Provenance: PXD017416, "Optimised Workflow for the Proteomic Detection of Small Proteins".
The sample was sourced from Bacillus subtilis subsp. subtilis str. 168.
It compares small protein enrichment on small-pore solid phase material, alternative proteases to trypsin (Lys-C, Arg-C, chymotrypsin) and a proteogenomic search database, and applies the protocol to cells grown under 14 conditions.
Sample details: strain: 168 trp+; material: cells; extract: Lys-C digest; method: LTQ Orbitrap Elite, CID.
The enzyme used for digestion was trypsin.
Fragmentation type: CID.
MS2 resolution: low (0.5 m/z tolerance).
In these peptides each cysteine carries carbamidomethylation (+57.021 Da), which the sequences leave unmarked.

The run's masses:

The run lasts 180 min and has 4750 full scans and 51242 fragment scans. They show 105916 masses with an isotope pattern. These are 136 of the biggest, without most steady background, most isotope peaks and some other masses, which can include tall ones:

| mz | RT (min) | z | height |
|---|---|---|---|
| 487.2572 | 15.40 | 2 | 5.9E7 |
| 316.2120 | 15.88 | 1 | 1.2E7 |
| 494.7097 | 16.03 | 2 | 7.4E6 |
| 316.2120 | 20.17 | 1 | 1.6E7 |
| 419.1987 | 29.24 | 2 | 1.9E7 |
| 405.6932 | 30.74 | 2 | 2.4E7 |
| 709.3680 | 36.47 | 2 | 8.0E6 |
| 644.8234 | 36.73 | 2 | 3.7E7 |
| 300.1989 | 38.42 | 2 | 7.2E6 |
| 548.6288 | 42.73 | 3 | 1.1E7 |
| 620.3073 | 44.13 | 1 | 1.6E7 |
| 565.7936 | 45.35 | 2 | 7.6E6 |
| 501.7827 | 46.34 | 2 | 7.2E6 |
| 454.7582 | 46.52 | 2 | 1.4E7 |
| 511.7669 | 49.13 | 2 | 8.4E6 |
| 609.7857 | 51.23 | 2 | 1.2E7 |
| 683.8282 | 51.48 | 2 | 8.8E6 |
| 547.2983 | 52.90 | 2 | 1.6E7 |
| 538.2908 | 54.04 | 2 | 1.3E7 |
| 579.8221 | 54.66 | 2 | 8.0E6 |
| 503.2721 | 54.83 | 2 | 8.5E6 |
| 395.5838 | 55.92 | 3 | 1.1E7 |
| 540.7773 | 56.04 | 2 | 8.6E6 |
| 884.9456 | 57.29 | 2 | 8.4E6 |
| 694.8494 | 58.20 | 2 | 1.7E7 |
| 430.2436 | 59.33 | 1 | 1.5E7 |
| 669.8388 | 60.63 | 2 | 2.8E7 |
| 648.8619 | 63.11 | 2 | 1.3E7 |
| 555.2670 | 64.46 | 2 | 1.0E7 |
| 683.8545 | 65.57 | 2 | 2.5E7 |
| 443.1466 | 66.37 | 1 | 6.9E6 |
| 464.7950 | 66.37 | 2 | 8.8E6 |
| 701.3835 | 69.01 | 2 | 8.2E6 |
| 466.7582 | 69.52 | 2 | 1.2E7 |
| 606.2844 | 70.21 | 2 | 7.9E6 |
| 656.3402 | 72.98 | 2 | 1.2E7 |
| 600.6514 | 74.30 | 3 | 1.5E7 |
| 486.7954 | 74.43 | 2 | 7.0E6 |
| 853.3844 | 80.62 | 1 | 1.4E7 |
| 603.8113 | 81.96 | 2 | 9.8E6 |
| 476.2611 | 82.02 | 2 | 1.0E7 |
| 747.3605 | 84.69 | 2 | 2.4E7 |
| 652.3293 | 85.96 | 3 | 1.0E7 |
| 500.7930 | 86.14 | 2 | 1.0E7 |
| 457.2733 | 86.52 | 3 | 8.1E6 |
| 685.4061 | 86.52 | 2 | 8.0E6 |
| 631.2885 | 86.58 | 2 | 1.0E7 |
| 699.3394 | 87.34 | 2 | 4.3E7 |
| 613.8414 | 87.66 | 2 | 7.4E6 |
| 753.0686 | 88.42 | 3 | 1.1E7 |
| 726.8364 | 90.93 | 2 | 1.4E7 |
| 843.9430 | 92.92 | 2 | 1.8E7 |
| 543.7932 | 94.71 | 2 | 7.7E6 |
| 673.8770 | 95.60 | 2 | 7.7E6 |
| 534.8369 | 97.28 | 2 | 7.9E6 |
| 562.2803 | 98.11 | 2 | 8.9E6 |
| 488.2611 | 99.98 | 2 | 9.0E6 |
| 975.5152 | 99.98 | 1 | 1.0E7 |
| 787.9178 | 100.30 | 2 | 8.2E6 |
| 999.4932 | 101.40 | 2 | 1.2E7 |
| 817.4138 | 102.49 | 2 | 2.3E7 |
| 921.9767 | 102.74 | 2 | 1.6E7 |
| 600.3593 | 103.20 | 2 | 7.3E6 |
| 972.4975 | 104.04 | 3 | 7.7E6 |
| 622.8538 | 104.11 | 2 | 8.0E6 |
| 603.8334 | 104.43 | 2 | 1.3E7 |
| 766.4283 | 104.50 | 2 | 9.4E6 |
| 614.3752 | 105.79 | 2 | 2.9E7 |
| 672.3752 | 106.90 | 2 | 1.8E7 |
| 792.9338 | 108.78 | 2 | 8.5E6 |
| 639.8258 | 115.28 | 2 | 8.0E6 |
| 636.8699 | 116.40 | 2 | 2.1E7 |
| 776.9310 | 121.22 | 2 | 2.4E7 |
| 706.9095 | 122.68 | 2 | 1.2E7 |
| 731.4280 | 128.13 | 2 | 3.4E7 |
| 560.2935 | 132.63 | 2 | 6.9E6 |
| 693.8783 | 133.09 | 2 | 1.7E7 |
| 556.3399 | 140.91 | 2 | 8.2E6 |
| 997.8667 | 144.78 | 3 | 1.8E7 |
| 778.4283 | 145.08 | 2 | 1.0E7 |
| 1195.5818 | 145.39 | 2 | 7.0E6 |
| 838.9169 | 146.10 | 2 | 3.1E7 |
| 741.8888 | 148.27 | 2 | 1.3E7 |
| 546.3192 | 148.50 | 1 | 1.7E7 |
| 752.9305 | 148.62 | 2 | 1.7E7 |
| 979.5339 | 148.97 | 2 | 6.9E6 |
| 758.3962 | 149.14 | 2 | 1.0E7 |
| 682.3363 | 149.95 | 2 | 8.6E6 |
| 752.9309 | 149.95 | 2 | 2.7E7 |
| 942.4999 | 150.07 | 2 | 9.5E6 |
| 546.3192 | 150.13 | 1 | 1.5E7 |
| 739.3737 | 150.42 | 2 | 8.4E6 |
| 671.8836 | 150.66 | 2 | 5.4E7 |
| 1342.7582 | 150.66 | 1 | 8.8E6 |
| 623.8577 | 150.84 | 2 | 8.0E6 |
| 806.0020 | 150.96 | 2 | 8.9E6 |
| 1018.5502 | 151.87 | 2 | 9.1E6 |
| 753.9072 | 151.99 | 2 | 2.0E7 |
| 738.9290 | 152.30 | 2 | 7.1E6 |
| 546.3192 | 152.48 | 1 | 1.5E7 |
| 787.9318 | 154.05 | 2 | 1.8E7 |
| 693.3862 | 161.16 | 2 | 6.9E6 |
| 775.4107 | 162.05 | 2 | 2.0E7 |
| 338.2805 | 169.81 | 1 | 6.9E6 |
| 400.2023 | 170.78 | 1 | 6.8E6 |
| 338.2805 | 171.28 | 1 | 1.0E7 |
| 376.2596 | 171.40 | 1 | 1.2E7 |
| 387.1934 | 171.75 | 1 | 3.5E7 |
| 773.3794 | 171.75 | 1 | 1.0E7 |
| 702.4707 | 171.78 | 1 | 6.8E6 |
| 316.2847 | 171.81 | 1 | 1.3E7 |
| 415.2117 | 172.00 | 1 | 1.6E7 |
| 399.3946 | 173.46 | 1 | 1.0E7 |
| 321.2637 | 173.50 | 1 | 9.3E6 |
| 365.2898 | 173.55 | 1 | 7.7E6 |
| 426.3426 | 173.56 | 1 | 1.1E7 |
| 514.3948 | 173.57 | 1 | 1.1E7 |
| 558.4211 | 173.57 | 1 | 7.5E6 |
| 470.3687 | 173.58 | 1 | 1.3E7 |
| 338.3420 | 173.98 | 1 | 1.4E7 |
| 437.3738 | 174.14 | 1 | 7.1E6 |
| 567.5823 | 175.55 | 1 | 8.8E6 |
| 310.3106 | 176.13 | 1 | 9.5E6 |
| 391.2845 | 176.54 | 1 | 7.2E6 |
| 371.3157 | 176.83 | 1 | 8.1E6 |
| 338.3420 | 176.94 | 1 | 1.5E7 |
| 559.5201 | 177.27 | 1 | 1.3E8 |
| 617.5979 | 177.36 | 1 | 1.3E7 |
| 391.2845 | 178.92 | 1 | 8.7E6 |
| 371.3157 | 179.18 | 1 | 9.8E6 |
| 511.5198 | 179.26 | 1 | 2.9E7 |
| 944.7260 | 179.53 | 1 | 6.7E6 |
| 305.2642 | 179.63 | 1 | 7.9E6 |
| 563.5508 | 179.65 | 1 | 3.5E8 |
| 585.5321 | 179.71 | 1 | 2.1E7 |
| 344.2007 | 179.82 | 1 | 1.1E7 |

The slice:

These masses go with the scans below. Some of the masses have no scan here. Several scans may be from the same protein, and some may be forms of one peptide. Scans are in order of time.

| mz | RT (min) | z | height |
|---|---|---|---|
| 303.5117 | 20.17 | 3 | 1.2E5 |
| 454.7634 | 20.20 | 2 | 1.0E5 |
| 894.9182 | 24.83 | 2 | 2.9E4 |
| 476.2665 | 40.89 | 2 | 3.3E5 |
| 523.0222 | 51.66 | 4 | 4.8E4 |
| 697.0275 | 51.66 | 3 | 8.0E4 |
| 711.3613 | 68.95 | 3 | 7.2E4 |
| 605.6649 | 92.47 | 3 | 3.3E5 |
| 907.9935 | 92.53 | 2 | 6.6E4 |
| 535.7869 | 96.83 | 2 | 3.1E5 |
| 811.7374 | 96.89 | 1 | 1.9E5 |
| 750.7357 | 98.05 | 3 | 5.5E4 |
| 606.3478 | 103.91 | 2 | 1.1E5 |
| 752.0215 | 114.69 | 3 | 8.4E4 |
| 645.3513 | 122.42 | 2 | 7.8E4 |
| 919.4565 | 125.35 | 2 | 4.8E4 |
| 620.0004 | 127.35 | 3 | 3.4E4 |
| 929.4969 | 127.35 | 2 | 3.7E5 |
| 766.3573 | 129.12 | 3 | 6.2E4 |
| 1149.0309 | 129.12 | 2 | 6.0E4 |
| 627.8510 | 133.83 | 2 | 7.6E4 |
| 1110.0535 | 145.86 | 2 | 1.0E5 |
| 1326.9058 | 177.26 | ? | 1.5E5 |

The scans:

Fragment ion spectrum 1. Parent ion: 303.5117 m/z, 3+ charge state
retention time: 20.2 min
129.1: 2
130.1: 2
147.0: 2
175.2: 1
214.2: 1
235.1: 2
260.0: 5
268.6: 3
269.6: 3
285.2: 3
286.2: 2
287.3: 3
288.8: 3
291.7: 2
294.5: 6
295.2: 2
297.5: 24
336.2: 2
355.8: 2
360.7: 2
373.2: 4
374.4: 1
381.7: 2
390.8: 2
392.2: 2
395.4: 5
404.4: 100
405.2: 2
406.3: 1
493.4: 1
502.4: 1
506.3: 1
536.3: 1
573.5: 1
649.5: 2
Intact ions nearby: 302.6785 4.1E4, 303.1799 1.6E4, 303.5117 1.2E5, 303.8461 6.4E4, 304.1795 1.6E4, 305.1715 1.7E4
ID: TPHAEILK
Confidence: confident
Source protein: Methionine-binding lipoprotein MetQ (metQ, O32167)
Annotation:
- y1-18, 129.1
- b5(2+), 268.6
- y5(2+), 287.3
- precursor-18(3+), 297.5
- b3, 336.2
- y3, 373.2
- y7(2+), 404.4

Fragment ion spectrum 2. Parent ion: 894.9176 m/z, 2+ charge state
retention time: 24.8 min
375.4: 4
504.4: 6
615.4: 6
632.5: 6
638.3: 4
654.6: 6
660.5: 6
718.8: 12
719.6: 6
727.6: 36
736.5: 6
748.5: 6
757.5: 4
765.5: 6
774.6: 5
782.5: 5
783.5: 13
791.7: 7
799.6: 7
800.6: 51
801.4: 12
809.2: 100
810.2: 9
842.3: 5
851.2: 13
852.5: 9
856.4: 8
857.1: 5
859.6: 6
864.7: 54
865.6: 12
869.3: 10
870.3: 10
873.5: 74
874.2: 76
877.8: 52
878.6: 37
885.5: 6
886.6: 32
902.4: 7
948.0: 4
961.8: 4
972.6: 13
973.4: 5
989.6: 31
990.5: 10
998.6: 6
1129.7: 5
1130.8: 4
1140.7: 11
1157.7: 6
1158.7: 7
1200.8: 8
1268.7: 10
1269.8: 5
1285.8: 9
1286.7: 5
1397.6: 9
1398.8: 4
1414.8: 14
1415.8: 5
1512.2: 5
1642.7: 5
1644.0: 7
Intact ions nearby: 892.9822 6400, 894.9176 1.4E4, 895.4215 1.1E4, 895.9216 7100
ID: (carb)-EYPRANQSPAQENNK
Confidence: likely
Source protein: Type II restriction enzyme BsuMI component YdiR (ydiR, O35025), if the peptide is right
Annotation:
- y3, 375.4
- y4, 504.4
- y5-17, 615.4
- b5, 660.5
- y13(2+), 727.6
- b6-17, 757.5
- b6, 774.6
- y7-18, 782.5
- y7-17, 783.5
- y7, 800.6
- y7 iso1, 801.4
- y14(2+), 809.2
- b7-17, 885.5
- b7, 902.4
- b8-17, 972.6
- b8-17 iso1, 973.4
- b8, 989.6
- b8 iso1, 990.5
- y9-17, 998.6
- b10-17, 1140.7
- b10, 1157.7
- y11, 1200.8
- b11-17, 1268.7
- b11-17 iso1, 1269.8
- b11, 1285.8
- b11 iso1, 1286.7
- b12-17, 1397.6
- b12-17 iso1, 1398.8
- b12, 1414.8
- b12 iso1, 1415.8
- b14, 1642.7

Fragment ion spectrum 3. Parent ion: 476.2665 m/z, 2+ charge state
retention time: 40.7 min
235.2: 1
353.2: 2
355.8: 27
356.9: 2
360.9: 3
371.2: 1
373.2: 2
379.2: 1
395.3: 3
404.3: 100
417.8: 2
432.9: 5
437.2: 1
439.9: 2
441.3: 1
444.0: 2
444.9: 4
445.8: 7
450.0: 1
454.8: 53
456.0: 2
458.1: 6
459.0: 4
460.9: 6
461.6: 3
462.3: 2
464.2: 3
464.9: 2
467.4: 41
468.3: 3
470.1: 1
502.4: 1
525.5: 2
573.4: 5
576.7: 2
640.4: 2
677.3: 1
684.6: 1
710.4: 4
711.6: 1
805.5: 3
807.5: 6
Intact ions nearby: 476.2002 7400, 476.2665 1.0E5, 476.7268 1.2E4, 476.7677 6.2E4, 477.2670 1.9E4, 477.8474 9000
ID: (carb)-TPHAEILK
Confidence: probable
Source protein: Methionine-binding lipoprotein MetQ (metQ, O32167)
Annotation:
- y6(2+), 355.8
- y7(2+), 404.3
- precursor-18(2+), 467.4
- y5, 573.4
- y6, 710.4
- y6 iso1, 711.6
- b7, 805.5
- y7, 807.5

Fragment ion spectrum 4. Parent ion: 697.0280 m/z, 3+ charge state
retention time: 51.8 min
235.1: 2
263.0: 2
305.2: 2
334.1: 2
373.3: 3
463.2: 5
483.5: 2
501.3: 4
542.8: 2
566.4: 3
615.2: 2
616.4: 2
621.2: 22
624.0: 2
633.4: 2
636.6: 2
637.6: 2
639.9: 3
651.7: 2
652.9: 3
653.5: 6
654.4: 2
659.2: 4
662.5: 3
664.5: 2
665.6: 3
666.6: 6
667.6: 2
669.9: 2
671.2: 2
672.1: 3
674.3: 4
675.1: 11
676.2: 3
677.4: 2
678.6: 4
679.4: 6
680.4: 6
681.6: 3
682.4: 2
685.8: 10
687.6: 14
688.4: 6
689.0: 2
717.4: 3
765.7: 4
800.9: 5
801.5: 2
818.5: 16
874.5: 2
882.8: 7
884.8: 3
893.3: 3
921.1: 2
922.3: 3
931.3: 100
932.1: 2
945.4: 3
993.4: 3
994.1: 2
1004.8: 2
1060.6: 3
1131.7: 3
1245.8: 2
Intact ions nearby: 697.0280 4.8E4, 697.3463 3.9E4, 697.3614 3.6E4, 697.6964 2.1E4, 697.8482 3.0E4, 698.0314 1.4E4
ID: NNPYANIIAVRKGEEDSAK
Confidence: probable
Source protein: Methionine-binding lipoprotein MetQ (metQ, O32167)
Annotation:
- y17(3+), 621.2
- b6, 674.3
- y7-18, 717.4
- y14(2+), 765.7
- y15(2+), 800.9
- y16(2+), 882.8
- y17(2+), 931.3

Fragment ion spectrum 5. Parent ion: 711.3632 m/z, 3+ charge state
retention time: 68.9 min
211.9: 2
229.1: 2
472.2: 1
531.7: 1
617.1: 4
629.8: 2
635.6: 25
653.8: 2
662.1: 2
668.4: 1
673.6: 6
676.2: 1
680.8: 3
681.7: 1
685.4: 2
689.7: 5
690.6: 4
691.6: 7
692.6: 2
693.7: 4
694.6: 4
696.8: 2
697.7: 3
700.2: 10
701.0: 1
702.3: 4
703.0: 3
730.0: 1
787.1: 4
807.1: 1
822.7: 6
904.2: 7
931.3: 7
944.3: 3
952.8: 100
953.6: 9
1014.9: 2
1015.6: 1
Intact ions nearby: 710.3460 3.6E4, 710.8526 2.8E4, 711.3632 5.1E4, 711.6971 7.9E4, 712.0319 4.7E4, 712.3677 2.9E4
ID: not identified

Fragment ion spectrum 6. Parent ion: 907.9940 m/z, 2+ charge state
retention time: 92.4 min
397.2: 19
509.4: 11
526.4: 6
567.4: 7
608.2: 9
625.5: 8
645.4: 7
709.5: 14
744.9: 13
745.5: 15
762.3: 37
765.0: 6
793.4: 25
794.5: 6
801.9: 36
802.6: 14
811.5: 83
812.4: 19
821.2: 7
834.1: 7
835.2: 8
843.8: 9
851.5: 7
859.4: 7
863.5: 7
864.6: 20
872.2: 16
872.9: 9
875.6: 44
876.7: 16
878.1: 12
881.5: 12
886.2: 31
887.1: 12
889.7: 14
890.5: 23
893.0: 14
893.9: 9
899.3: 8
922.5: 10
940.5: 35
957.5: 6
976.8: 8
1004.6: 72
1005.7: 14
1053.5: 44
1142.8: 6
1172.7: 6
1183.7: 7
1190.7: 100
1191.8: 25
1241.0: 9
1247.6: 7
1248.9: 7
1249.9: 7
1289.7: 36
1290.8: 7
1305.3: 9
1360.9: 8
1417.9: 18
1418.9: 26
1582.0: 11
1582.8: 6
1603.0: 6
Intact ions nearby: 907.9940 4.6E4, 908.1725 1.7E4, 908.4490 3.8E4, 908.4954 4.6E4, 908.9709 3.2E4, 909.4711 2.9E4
ID: LVNAGAVHLEPFGIYSK
Confidence: confident
Source protein: Methionine-binding lipoprotein MetQ (metQ, O32167)
Annotation:
- y3, 397.2
- b6-17, 509.4
- b6, 526.4
- y5, 567.4
- b7-17, 608.2
- b7, 625.5
- y11(2+), 645.4
- y13(2+), 709.5
- y14(2+), 744.9
- b8, 762.3
- y7-18, 793.4
- y15(2+), 801.9
- y7, 811.5
- y7 iso1, 812.4
- b16(2+), 835.2
- y16(2+), 851.5
- b9, 875.6
- b9 iso1, 876.7
- y8-18, 922.5
- y8, 940.5
- b10, 1004.6
- b10 iso1, 1005.7
- y9, 1053.5
- y10-18, 1172.7
- y10, 1190.7
- y10 iso1, 1191.8
- b12, 1248.9
- y11, 1289.7
- y11 iso1, 1290.8
- y13, 1417.9
- b14, 1418.9
- b15, 1582.0
- b15 iso1, 1582.8
- y15, 1603.0

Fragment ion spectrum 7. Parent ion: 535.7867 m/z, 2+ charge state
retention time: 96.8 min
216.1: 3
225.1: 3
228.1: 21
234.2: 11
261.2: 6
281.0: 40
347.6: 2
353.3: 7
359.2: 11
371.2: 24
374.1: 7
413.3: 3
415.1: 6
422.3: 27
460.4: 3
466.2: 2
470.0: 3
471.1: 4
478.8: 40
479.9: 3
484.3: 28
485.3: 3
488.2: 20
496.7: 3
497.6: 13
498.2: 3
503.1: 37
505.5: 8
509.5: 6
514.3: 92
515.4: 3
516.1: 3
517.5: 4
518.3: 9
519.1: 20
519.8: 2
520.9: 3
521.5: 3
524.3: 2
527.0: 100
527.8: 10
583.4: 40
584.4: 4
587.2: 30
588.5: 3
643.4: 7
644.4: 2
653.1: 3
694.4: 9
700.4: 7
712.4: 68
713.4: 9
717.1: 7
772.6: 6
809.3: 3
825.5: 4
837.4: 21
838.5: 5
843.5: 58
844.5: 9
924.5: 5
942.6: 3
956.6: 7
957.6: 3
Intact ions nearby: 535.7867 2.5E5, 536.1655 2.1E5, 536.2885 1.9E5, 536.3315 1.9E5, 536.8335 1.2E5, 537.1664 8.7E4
ID: (carb)-ALMEVLHSK
Confidence: likely
Source protein: Methionine-binding lipoprotein MetQ (metQ, O32167), if the peptide is right
Annotation:
- y2-18, 216.1
- b2, 228.1
- y2, 234.2
- b3, 359.2
- y3, 371.2
- y7(2+), 422.3
- y4-18, 466.2
- y8(2+), 478.8
- y4, 484.3
- y4 iso1, 485.3
- b4, 488.2
- precursor-18(2+), 527.0
- y5, 583.4
- y5 iso1, 584.4
- b5, 587.2
- y6-18, 694.4
- b6, 700.4
- y6, 712.4
- y6 iso1, 713.4
- y7-18, 825.5
- b7, 837.4
- b7 iso1, 838.5
- y7, 843.5
- y7 iso1, 844.5
- b8, 924.5
- y8, 956.6
- y8 iso1, 957.6

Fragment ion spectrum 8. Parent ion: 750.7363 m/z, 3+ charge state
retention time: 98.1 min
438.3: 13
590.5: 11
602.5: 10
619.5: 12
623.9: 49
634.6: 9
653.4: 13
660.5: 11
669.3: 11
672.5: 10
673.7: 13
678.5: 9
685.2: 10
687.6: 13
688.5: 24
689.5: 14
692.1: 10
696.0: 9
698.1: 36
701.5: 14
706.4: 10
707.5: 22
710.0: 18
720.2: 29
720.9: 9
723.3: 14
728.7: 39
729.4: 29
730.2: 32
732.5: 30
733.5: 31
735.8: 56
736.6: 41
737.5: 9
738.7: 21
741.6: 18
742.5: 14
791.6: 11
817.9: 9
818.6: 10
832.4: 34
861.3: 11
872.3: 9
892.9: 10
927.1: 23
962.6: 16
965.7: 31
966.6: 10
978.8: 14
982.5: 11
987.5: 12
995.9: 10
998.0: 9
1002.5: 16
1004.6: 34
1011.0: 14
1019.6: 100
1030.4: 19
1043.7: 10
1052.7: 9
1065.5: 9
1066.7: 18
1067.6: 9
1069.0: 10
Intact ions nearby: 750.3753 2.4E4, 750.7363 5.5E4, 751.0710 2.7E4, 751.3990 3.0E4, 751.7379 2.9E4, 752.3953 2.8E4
Compared with scan 6, this peptide measures about 435.21 Da heavier. Recurring here: that scan's b10. Moved by the same mass, divided by the ion's charge: that scan's b16(2+) to 1052.7 (b19(2+) here), y3 to 832.4 (y6 here), y5 to 1002.5 (y8 here), y13(2+) to 927.1 (y16(2+) here), y15(2+) to 1019.6 (y18(2+) here).
ID: LVNAGAVHLEPFGIYSK(carb)TYK
Confidence: likely
Other candidates: LVNAGAVHLEPFGIYSKTYK(carb), unlikely
Positional isomers that this scan does not fully resolve.
Source protein: Methionine-binding lipoprotein MetQ (metQ, O32167), if the peptide is right
Annotation for the first candidate:
- b9(2+) or b5-17, 438.3
- y10(2+), 623.9
- b13(2+), 653.4
- y5, 669.3
- y11(2+), 688.5
- b14(2+), 710.0
- b15(2+), 791.6
- y6, 832.4
- y16(2+), 927.1
- y8, 1002.5
- b10, 1004.6
- y18(2+), 1019.6
- b19(2+), 1052.7
- y19(2+), 1069.0

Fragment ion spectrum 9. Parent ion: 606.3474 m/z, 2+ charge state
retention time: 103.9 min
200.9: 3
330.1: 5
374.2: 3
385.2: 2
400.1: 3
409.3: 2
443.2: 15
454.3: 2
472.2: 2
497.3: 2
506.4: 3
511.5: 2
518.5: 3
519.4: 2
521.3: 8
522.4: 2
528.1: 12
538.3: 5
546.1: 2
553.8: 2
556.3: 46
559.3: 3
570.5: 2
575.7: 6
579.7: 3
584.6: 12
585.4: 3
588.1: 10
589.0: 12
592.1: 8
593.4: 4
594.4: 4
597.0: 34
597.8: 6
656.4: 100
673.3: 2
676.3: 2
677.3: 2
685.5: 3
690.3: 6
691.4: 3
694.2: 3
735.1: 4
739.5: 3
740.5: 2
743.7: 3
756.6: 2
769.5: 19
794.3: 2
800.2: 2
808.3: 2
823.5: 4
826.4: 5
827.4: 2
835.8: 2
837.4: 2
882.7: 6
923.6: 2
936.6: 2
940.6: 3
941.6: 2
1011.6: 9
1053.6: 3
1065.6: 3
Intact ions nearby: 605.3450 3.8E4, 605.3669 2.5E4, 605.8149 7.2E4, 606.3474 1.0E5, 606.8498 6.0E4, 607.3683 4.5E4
ID: AEELIPGIELK
Confidence: confident
Source protein: Type II restriction enzyme BsuMI component YdiR (ydiR, O35025)
Annotation:
- b3, 330.1
- b4, 443.2
- y9(2+), 506.4
- b5-18, 538.3
- b5, 556.3
- precursor-18(2+), 597.0
- y6, 656.4
- y7, 769.5
- b8, 823.5
- y8, 882.7
- y9, 1011.6
- b10, 1065.6

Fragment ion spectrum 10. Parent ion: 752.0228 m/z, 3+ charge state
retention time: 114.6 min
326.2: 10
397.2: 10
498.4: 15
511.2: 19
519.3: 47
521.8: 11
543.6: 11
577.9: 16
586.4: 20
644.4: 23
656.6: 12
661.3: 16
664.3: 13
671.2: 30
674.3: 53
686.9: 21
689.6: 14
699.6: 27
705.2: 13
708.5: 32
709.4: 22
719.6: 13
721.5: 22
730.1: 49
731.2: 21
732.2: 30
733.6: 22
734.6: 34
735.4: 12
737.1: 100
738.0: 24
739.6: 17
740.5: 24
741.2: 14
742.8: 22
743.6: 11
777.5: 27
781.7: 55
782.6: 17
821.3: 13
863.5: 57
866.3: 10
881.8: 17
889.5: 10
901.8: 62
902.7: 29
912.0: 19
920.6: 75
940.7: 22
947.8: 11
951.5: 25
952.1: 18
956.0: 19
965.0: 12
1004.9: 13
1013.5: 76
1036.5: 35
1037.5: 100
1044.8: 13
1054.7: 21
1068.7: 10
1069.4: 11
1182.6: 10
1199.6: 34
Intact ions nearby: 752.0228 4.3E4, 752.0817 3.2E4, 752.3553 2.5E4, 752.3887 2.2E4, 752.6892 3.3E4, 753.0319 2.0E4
ID: EVDANYFQHIPYLEQEMK
Confidence: confident
Source protein: Methionine-binding lipoprotein MetQ (metQ, O32167)
Annotation:
- b3-18, 326.2
- b4-18, 397.2
- b5-18, 511.2
- y8(2+), 519.3
- y10(2+), 644.4
- y5, 664.3
- b6-18, 674.3
- y11(2+), 708.5
- b12(2+), 739.6
- y6, 777.5
- y12(2+), 781.7
- y13(2+), 863.5
- y14(2+), 920.6
- y7, 940.7
- y15(2+), 956.0
- y16(2+), 1013.5
- y8, 1037.5

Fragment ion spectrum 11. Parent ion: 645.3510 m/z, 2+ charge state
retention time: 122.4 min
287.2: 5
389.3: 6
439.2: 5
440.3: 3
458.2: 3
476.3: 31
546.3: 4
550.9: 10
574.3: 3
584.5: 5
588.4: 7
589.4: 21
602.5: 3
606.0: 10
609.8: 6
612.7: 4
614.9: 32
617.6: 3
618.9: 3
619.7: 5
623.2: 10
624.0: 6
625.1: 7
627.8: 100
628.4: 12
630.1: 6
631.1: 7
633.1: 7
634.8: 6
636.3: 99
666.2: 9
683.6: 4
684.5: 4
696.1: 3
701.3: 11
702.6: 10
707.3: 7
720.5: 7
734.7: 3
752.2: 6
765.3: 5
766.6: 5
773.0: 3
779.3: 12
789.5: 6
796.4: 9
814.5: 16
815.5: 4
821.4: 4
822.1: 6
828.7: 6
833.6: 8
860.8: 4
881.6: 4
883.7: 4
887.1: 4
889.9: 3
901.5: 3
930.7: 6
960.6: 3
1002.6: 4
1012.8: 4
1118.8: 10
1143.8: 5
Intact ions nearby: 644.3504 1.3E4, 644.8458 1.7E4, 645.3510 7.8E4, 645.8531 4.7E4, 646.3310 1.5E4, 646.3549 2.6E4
ID: (carb)-QTSDLLLSLEK
Confidence: probable
Source protein: Type II restriction enzyme BsuMI component YdiS (ydiS, O34885)
Annotation:
- y3, 389.3
- y4, 476.3
- y10-18(2+), 550.9
- b5, 588.4
- y5, 589.4
- precursor-18(2+), 636.3
- b6, 701.3
- y6, 702.6
- b7-18, 796.4
- b7, 814.5
- b8, 901.5
- y8, 930.7
- y10, 1118.8
- b10, 1143.8

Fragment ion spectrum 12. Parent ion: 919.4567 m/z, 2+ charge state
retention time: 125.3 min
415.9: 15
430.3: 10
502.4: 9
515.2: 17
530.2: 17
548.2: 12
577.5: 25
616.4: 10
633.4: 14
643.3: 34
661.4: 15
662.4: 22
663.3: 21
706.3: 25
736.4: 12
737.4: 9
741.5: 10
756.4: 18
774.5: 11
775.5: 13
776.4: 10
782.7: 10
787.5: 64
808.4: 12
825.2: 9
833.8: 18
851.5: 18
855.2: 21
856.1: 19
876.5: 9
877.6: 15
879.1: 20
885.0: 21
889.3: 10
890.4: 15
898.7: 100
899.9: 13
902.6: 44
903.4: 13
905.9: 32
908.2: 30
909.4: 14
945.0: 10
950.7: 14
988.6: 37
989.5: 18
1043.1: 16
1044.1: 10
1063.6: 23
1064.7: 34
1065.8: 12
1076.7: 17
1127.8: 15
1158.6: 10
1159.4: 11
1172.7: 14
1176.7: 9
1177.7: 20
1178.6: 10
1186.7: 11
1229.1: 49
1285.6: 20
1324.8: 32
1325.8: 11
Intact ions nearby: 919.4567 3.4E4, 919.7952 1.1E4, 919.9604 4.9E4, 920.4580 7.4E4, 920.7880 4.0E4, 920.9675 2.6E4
ID: (carb)-EGDAVFINVNYAIQNK
Confidence: possible
Source protein: Methionine-binding lipoprotein MetQ (metQ, O32167), if the peptide is right
Annotation:
- y4, 502.4
- b5, 515.2
- b6, 662.4
- y6, 736.4
- b7, 775.5
- b8, 889.3
- b9, 988.6
- b9 iso1, 989.5
- y9, 1063.6
- y10, 1176.7

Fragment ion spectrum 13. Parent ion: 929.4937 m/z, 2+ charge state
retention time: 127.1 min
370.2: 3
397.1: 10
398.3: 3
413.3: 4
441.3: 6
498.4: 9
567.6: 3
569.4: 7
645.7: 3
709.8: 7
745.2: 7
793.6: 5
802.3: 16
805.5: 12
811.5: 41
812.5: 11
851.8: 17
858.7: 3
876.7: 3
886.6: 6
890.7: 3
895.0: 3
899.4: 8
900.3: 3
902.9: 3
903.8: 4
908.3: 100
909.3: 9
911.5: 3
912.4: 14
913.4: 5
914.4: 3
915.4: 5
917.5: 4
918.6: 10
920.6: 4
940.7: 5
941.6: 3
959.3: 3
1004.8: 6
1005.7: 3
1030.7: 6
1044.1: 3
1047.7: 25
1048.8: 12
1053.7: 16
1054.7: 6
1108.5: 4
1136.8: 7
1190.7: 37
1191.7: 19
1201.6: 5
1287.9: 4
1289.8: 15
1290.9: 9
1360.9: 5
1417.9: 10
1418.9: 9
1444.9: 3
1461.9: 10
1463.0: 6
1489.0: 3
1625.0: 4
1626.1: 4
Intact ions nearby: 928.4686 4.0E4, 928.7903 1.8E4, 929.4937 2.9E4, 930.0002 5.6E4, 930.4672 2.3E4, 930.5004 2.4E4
Compared with scan 6, this peptide measures about 43.00 Da heavier. Recurring here: that scan's y8, y9, y10, y11, y13, y14(2+), y15(2+) and y16(2+). Moved by the same mass: that scan's b6 to 569.4, b8 to 805.5, b9 to 918.6, b10 to 1047.7, b14 to 1461.9.
ID: (carb)-LVNAGAVHLEPFGIYSK
Confidence: probable
Source protein: Methionine-binding lipoprotein MetQ (metQ, O32167)
Annotation:
- b3, 370.2
- y3, 397.1
- a4, 413.3
- b4, 441.3
- b5, 498.4
- y5, 567.6
- b6, 569.4
- y14(2+), 745.2
- y15(2+), 802.3
- b8, 805.5
- y7, 811.5
- y7 iso1, 812.5
- y16(2+), 851.8
- a9, 890.7
- b9, 918.6
- precursor-18(2+), 920.6
- y8, 940.7
- y8 iso1, 941.6
- b10-17, 1030.7
- b10, 1047.7
- b10 iso1, 1048.8
- y9, 1053.7
- y9 iso1, 1054.7
- y10, 1190.7
- y10 iso1, 1191.7
- y11, 1289.8
- y11 iso1, 1290.9
- y12, 1360.9
- y13, 1417.9
- y13 iso1, 1418.9
- b14-17, 1444.9
- b14, 1461.9
- b14 iso1, 1463.0
- y14, 1489.0
- b15, 1625.0
- b15 iso1, 1626.1

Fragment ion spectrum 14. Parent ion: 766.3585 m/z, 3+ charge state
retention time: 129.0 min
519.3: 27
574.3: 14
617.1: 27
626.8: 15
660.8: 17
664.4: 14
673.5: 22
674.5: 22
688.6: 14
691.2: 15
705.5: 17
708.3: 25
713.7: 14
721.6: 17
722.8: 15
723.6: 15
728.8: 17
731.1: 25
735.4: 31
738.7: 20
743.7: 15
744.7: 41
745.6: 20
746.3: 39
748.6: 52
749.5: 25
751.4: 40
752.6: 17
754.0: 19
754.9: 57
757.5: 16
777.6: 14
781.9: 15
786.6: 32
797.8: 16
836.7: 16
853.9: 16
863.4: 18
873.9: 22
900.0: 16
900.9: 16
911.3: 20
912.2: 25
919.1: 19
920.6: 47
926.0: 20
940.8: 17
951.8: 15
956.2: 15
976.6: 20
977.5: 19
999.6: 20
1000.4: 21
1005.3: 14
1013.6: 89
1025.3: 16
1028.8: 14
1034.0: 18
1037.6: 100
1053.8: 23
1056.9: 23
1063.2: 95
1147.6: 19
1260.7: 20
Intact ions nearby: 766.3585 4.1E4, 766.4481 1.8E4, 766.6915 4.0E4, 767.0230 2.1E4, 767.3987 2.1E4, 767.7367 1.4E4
Relative to scan 10, the neutral mass is about 43.01 Da heavier. The peaks in common include scan 10's y5, y8, y11(2+), y12(2+), y13(2+), y14(2+), y15(2+) and y16(2+).
ID: (carb)-EVDANYFQHIPYLEQEMK
Confidence: likely
Source protein: Methionine-binding lipoprotein MetQ (metQ, O32167), if the peptide is right
Annotation:
- b9(2+), 574.3
- y5, 664.4
- y11(2+), 708.3
- b6, 735.4
- y12(2+), 781.9
- y13(2+), 863.4
- y14(2+), 920.6
- y15(2+), 956.2
- y16(2+), 1013.6
- y8, 1037.6
- y17(2+), 1063.2
- b9, 1147.6

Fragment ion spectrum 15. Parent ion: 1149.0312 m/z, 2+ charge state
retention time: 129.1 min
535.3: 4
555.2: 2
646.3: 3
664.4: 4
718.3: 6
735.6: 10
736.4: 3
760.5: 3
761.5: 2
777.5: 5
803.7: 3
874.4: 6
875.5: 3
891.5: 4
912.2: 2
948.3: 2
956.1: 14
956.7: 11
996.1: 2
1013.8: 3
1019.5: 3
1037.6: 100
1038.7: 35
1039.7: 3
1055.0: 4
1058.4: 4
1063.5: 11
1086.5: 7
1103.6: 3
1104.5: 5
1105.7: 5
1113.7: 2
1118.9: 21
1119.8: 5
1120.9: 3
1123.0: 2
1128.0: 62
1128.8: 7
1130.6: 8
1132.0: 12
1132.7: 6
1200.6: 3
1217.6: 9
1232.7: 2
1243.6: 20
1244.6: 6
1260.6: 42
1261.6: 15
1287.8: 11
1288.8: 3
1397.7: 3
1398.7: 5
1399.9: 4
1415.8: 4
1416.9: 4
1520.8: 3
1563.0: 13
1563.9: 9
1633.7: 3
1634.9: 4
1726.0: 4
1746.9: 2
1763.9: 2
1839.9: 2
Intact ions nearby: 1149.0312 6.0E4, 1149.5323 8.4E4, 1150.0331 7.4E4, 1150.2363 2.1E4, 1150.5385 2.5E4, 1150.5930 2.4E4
Relative to scan 10, the neutral mass is about 43.00 Da heavier. Recurring here: that scan's y5, y6, y8, y15(2+) and y16(2+).
ID: (carb)-EVDANYFQHIPYLEQEMK
Confidence: probable
Source protein: Methionine-binding lipoprotein MetQ (metQ, O32167)
Annotation:
- y4, 535.3
- y5, 664.4
- b6-17, 718.3
- b6, 735.6
- b6 iso1, 736.4
- y6-17, 760.5
- y6, 777.5
- y15(2+), 956.1
- y16(2+), 1013.8
- y8, 1037.6
- y8 iso1, 1038.7
- y17(2+), 1063.5
- b9-17, 1130.6
- y9-18, 1132.7
- a10, 1232.7
- b10-17, 1243.6
- b10-17 iso1, 1244.6
- b10, 1260.6
- b10 iso1, 1261.6
- y10, 1287.8
- y10 iso1, 1288.8
- y11-18, 1397.7
- y11-17, 1398.7
- y11-17 iso1, 1399.9
- y11, 1415.8
- y11 iso1, 1416.9
- b12, 1520.8
- y12, 1563.0
- y12 iso1, 1563.9
- b13, 1633.7
- y13, 1726.0
- y14, 1839.9

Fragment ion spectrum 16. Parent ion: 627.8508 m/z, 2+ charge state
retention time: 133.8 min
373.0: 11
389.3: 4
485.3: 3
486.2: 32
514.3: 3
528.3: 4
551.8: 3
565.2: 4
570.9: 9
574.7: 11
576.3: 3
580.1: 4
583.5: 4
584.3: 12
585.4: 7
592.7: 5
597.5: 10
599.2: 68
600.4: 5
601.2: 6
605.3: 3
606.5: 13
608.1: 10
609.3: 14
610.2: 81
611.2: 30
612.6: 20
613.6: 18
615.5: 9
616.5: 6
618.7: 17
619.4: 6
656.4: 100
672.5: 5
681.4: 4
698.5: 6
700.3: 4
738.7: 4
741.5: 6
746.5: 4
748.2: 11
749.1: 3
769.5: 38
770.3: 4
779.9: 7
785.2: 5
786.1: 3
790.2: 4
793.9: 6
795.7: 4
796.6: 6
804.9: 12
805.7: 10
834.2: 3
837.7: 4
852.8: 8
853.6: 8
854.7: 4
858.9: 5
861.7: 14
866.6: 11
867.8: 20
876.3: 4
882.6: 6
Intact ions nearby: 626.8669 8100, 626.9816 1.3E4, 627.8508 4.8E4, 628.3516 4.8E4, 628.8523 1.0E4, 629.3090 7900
Against scan 9, the neutral mass is about 43.01 Da heavier. Shared peaks include that scan's y6, y7 and y8. Shifted by that mass: scan 9's b3 to 373.0, b4 to 486.2, b5 to 599.2, b8 to 866.6.
ID: (carb)-AEELIPGIELK
Confidence: probable
Source protein: Type II restriction enzyme BsuMI component YdiR (ydiR, O35025)
Annotation:
- b3, 373.0
- y3, 389.3
- y4-17, 485.3
- b4, 486.2
- y10(2+), 570.9
- b5, 599.2
- b5 iso1, 600.4
- precursor-18(2+), 618.7
- y6, 656.4
- y7, 769.5
- y7 iso1, 770.3
- b8, 866.6
- y8, 882.6

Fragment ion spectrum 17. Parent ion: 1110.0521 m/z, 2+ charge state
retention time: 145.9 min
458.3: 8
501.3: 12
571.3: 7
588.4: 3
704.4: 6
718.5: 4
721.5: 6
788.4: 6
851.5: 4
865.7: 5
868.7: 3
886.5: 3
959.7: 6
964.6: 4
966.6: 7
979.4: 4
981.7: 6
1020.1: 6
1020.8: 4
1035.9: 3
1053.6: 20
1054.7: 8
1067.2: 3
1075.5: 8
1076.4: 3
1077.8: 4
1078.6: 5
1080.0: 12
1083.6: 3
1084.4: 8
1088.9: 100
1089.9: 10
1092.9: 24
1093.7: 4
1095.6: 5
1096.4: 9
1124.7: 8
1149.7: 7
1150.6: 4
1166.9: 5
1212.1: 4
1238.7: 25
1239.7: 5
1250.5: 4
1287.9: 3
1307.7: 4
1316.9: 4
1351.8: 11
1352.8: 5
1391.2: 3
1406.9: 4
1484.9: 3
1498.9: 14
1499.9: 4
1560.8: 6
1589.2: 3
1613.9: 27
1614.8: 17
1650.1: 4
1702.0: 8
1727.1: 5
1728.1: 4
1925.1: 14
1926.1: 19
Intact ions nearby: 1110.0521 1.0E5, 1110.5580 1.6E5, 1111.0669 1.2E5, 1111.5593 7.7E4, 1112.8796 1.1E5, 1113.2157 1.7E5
ID: (carb)-HNPTIDFLNASTFSELIEK
Confidence: probable
Source protein: Type II restriction enzyme BsuMI component YdiS (ydiS, O34885)
Annotation:
- b5-18, 588.4
- b6-17, 704.4
- y6, 718.5
- b6, 721.5
- b7-17, 851.5
- b8-17, 964.6
- y8, 966.6
- b8, 981.7
- y18(2+), 1020.1
- y9, 1053.6
- y9 iso1, 1054.7
- b9-17, 1078.6
- b9, 1095.6
- y10, 1124.7
- b10-17, 1149.7
- b10-17 iso1, 1150.6
- y11, 1238.7
- y11 iso1, 1239.7
- y12, 1351.8
- y12 iso1, 1352.8
- b13-17, 1484.9
- y13, 1498.9
- y13 iso1, 1499.9
- a14, 1560.8
- y14, 1613.9
- y14 iso1, 1614.8
- y17, 1925.1
- b17-18, 1926.1

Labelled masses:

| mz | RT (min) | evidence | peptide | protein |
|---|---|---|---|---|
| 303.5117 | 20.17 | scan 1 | TPHAEILK | metQ |
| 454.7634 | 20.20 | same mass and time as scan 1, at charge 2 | TPHAEILK | metQ |
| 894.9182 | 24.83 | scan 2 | (carb)-EYPRANQSPAQENNK (uncertain) | ydiR, if the peptide is right |
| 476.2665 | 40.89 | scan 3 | (carb)-TPHAEILK | metQ |
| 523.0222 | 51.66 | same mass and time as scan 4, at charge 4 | NNPYANIIAVRKGEEDSAK | metQ |
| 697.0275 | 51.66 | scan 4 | NNPYANIIAVRKGEEDSAK | metQ |
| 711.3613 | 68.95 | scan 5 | unlabelled | - |
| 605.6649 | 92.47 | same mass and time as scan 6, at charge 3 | LVNAGAVHLEPFGIYSK | metQ |
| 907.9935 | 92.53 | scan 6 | LVNAGAVHLEPFGIYSK | metQ |
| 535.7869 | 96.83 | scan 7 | (carb)-ALMEVLHSK (uncertain) | metQ, if the peptide is right |
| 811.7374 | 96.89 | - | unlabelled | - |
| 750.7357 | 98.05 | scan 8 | LVNAGAVHLEPFGIYSK(carb)TYK (uncertain) | metQ, if the peptide is right |
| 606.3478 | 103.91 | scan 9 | AEELIPGIELK | ydiR |
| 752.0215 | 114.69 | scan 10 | EVDANYFQHIPYLEQEMK | metQ |
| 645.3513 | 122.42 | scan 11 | (carb)-QTSDLLLSLEK | ydiS |
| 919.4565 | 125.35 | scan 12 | (carb)-EGDAVFINVNYAIQNK (only a guess) | metQ, if the peptide is right |
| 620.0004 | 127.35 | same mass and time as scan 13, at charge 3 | (carb)-LVNAGAVHLEPFGIYSK | metQ |
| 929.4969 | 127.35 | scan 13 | (carb)-LVNAGAVHLEPFGIYSK | metQ |
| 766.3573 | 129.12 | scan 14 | (carb)-EVDANYFQHIPYLEQEMK (uncertain) | metQ, if the peptide is right |
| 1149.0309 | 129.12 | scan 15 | (carb)-EVDANYFQHIPYLEQEMK | metQ |
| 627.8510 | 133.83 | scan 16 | (carb)-AEELIPGIELK | ydiR |
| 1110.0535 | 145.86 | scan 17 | (carb)-HNPTIDFLNASTFSELIEK | ydiS |
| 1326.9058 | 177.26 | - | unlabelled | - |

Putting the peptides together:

- Scans 1, 3, 4, 6, 10, 13 and 15: 4 peptides of Methionine-binding lipoprotein MetQ (metQ, O32167). These scans cover residues 40-47, 79-96, 103-119 and 226-244 of its 274 residues. Scans 7, 8, 12 and 14 may belong here too.
- Scans 11 and 17: 2 peptides of Type II restriction enzyme BsuMI component YdiS (ydiS, O34885). These scans cover residues 6-16 and 305-323 of its 343 residues.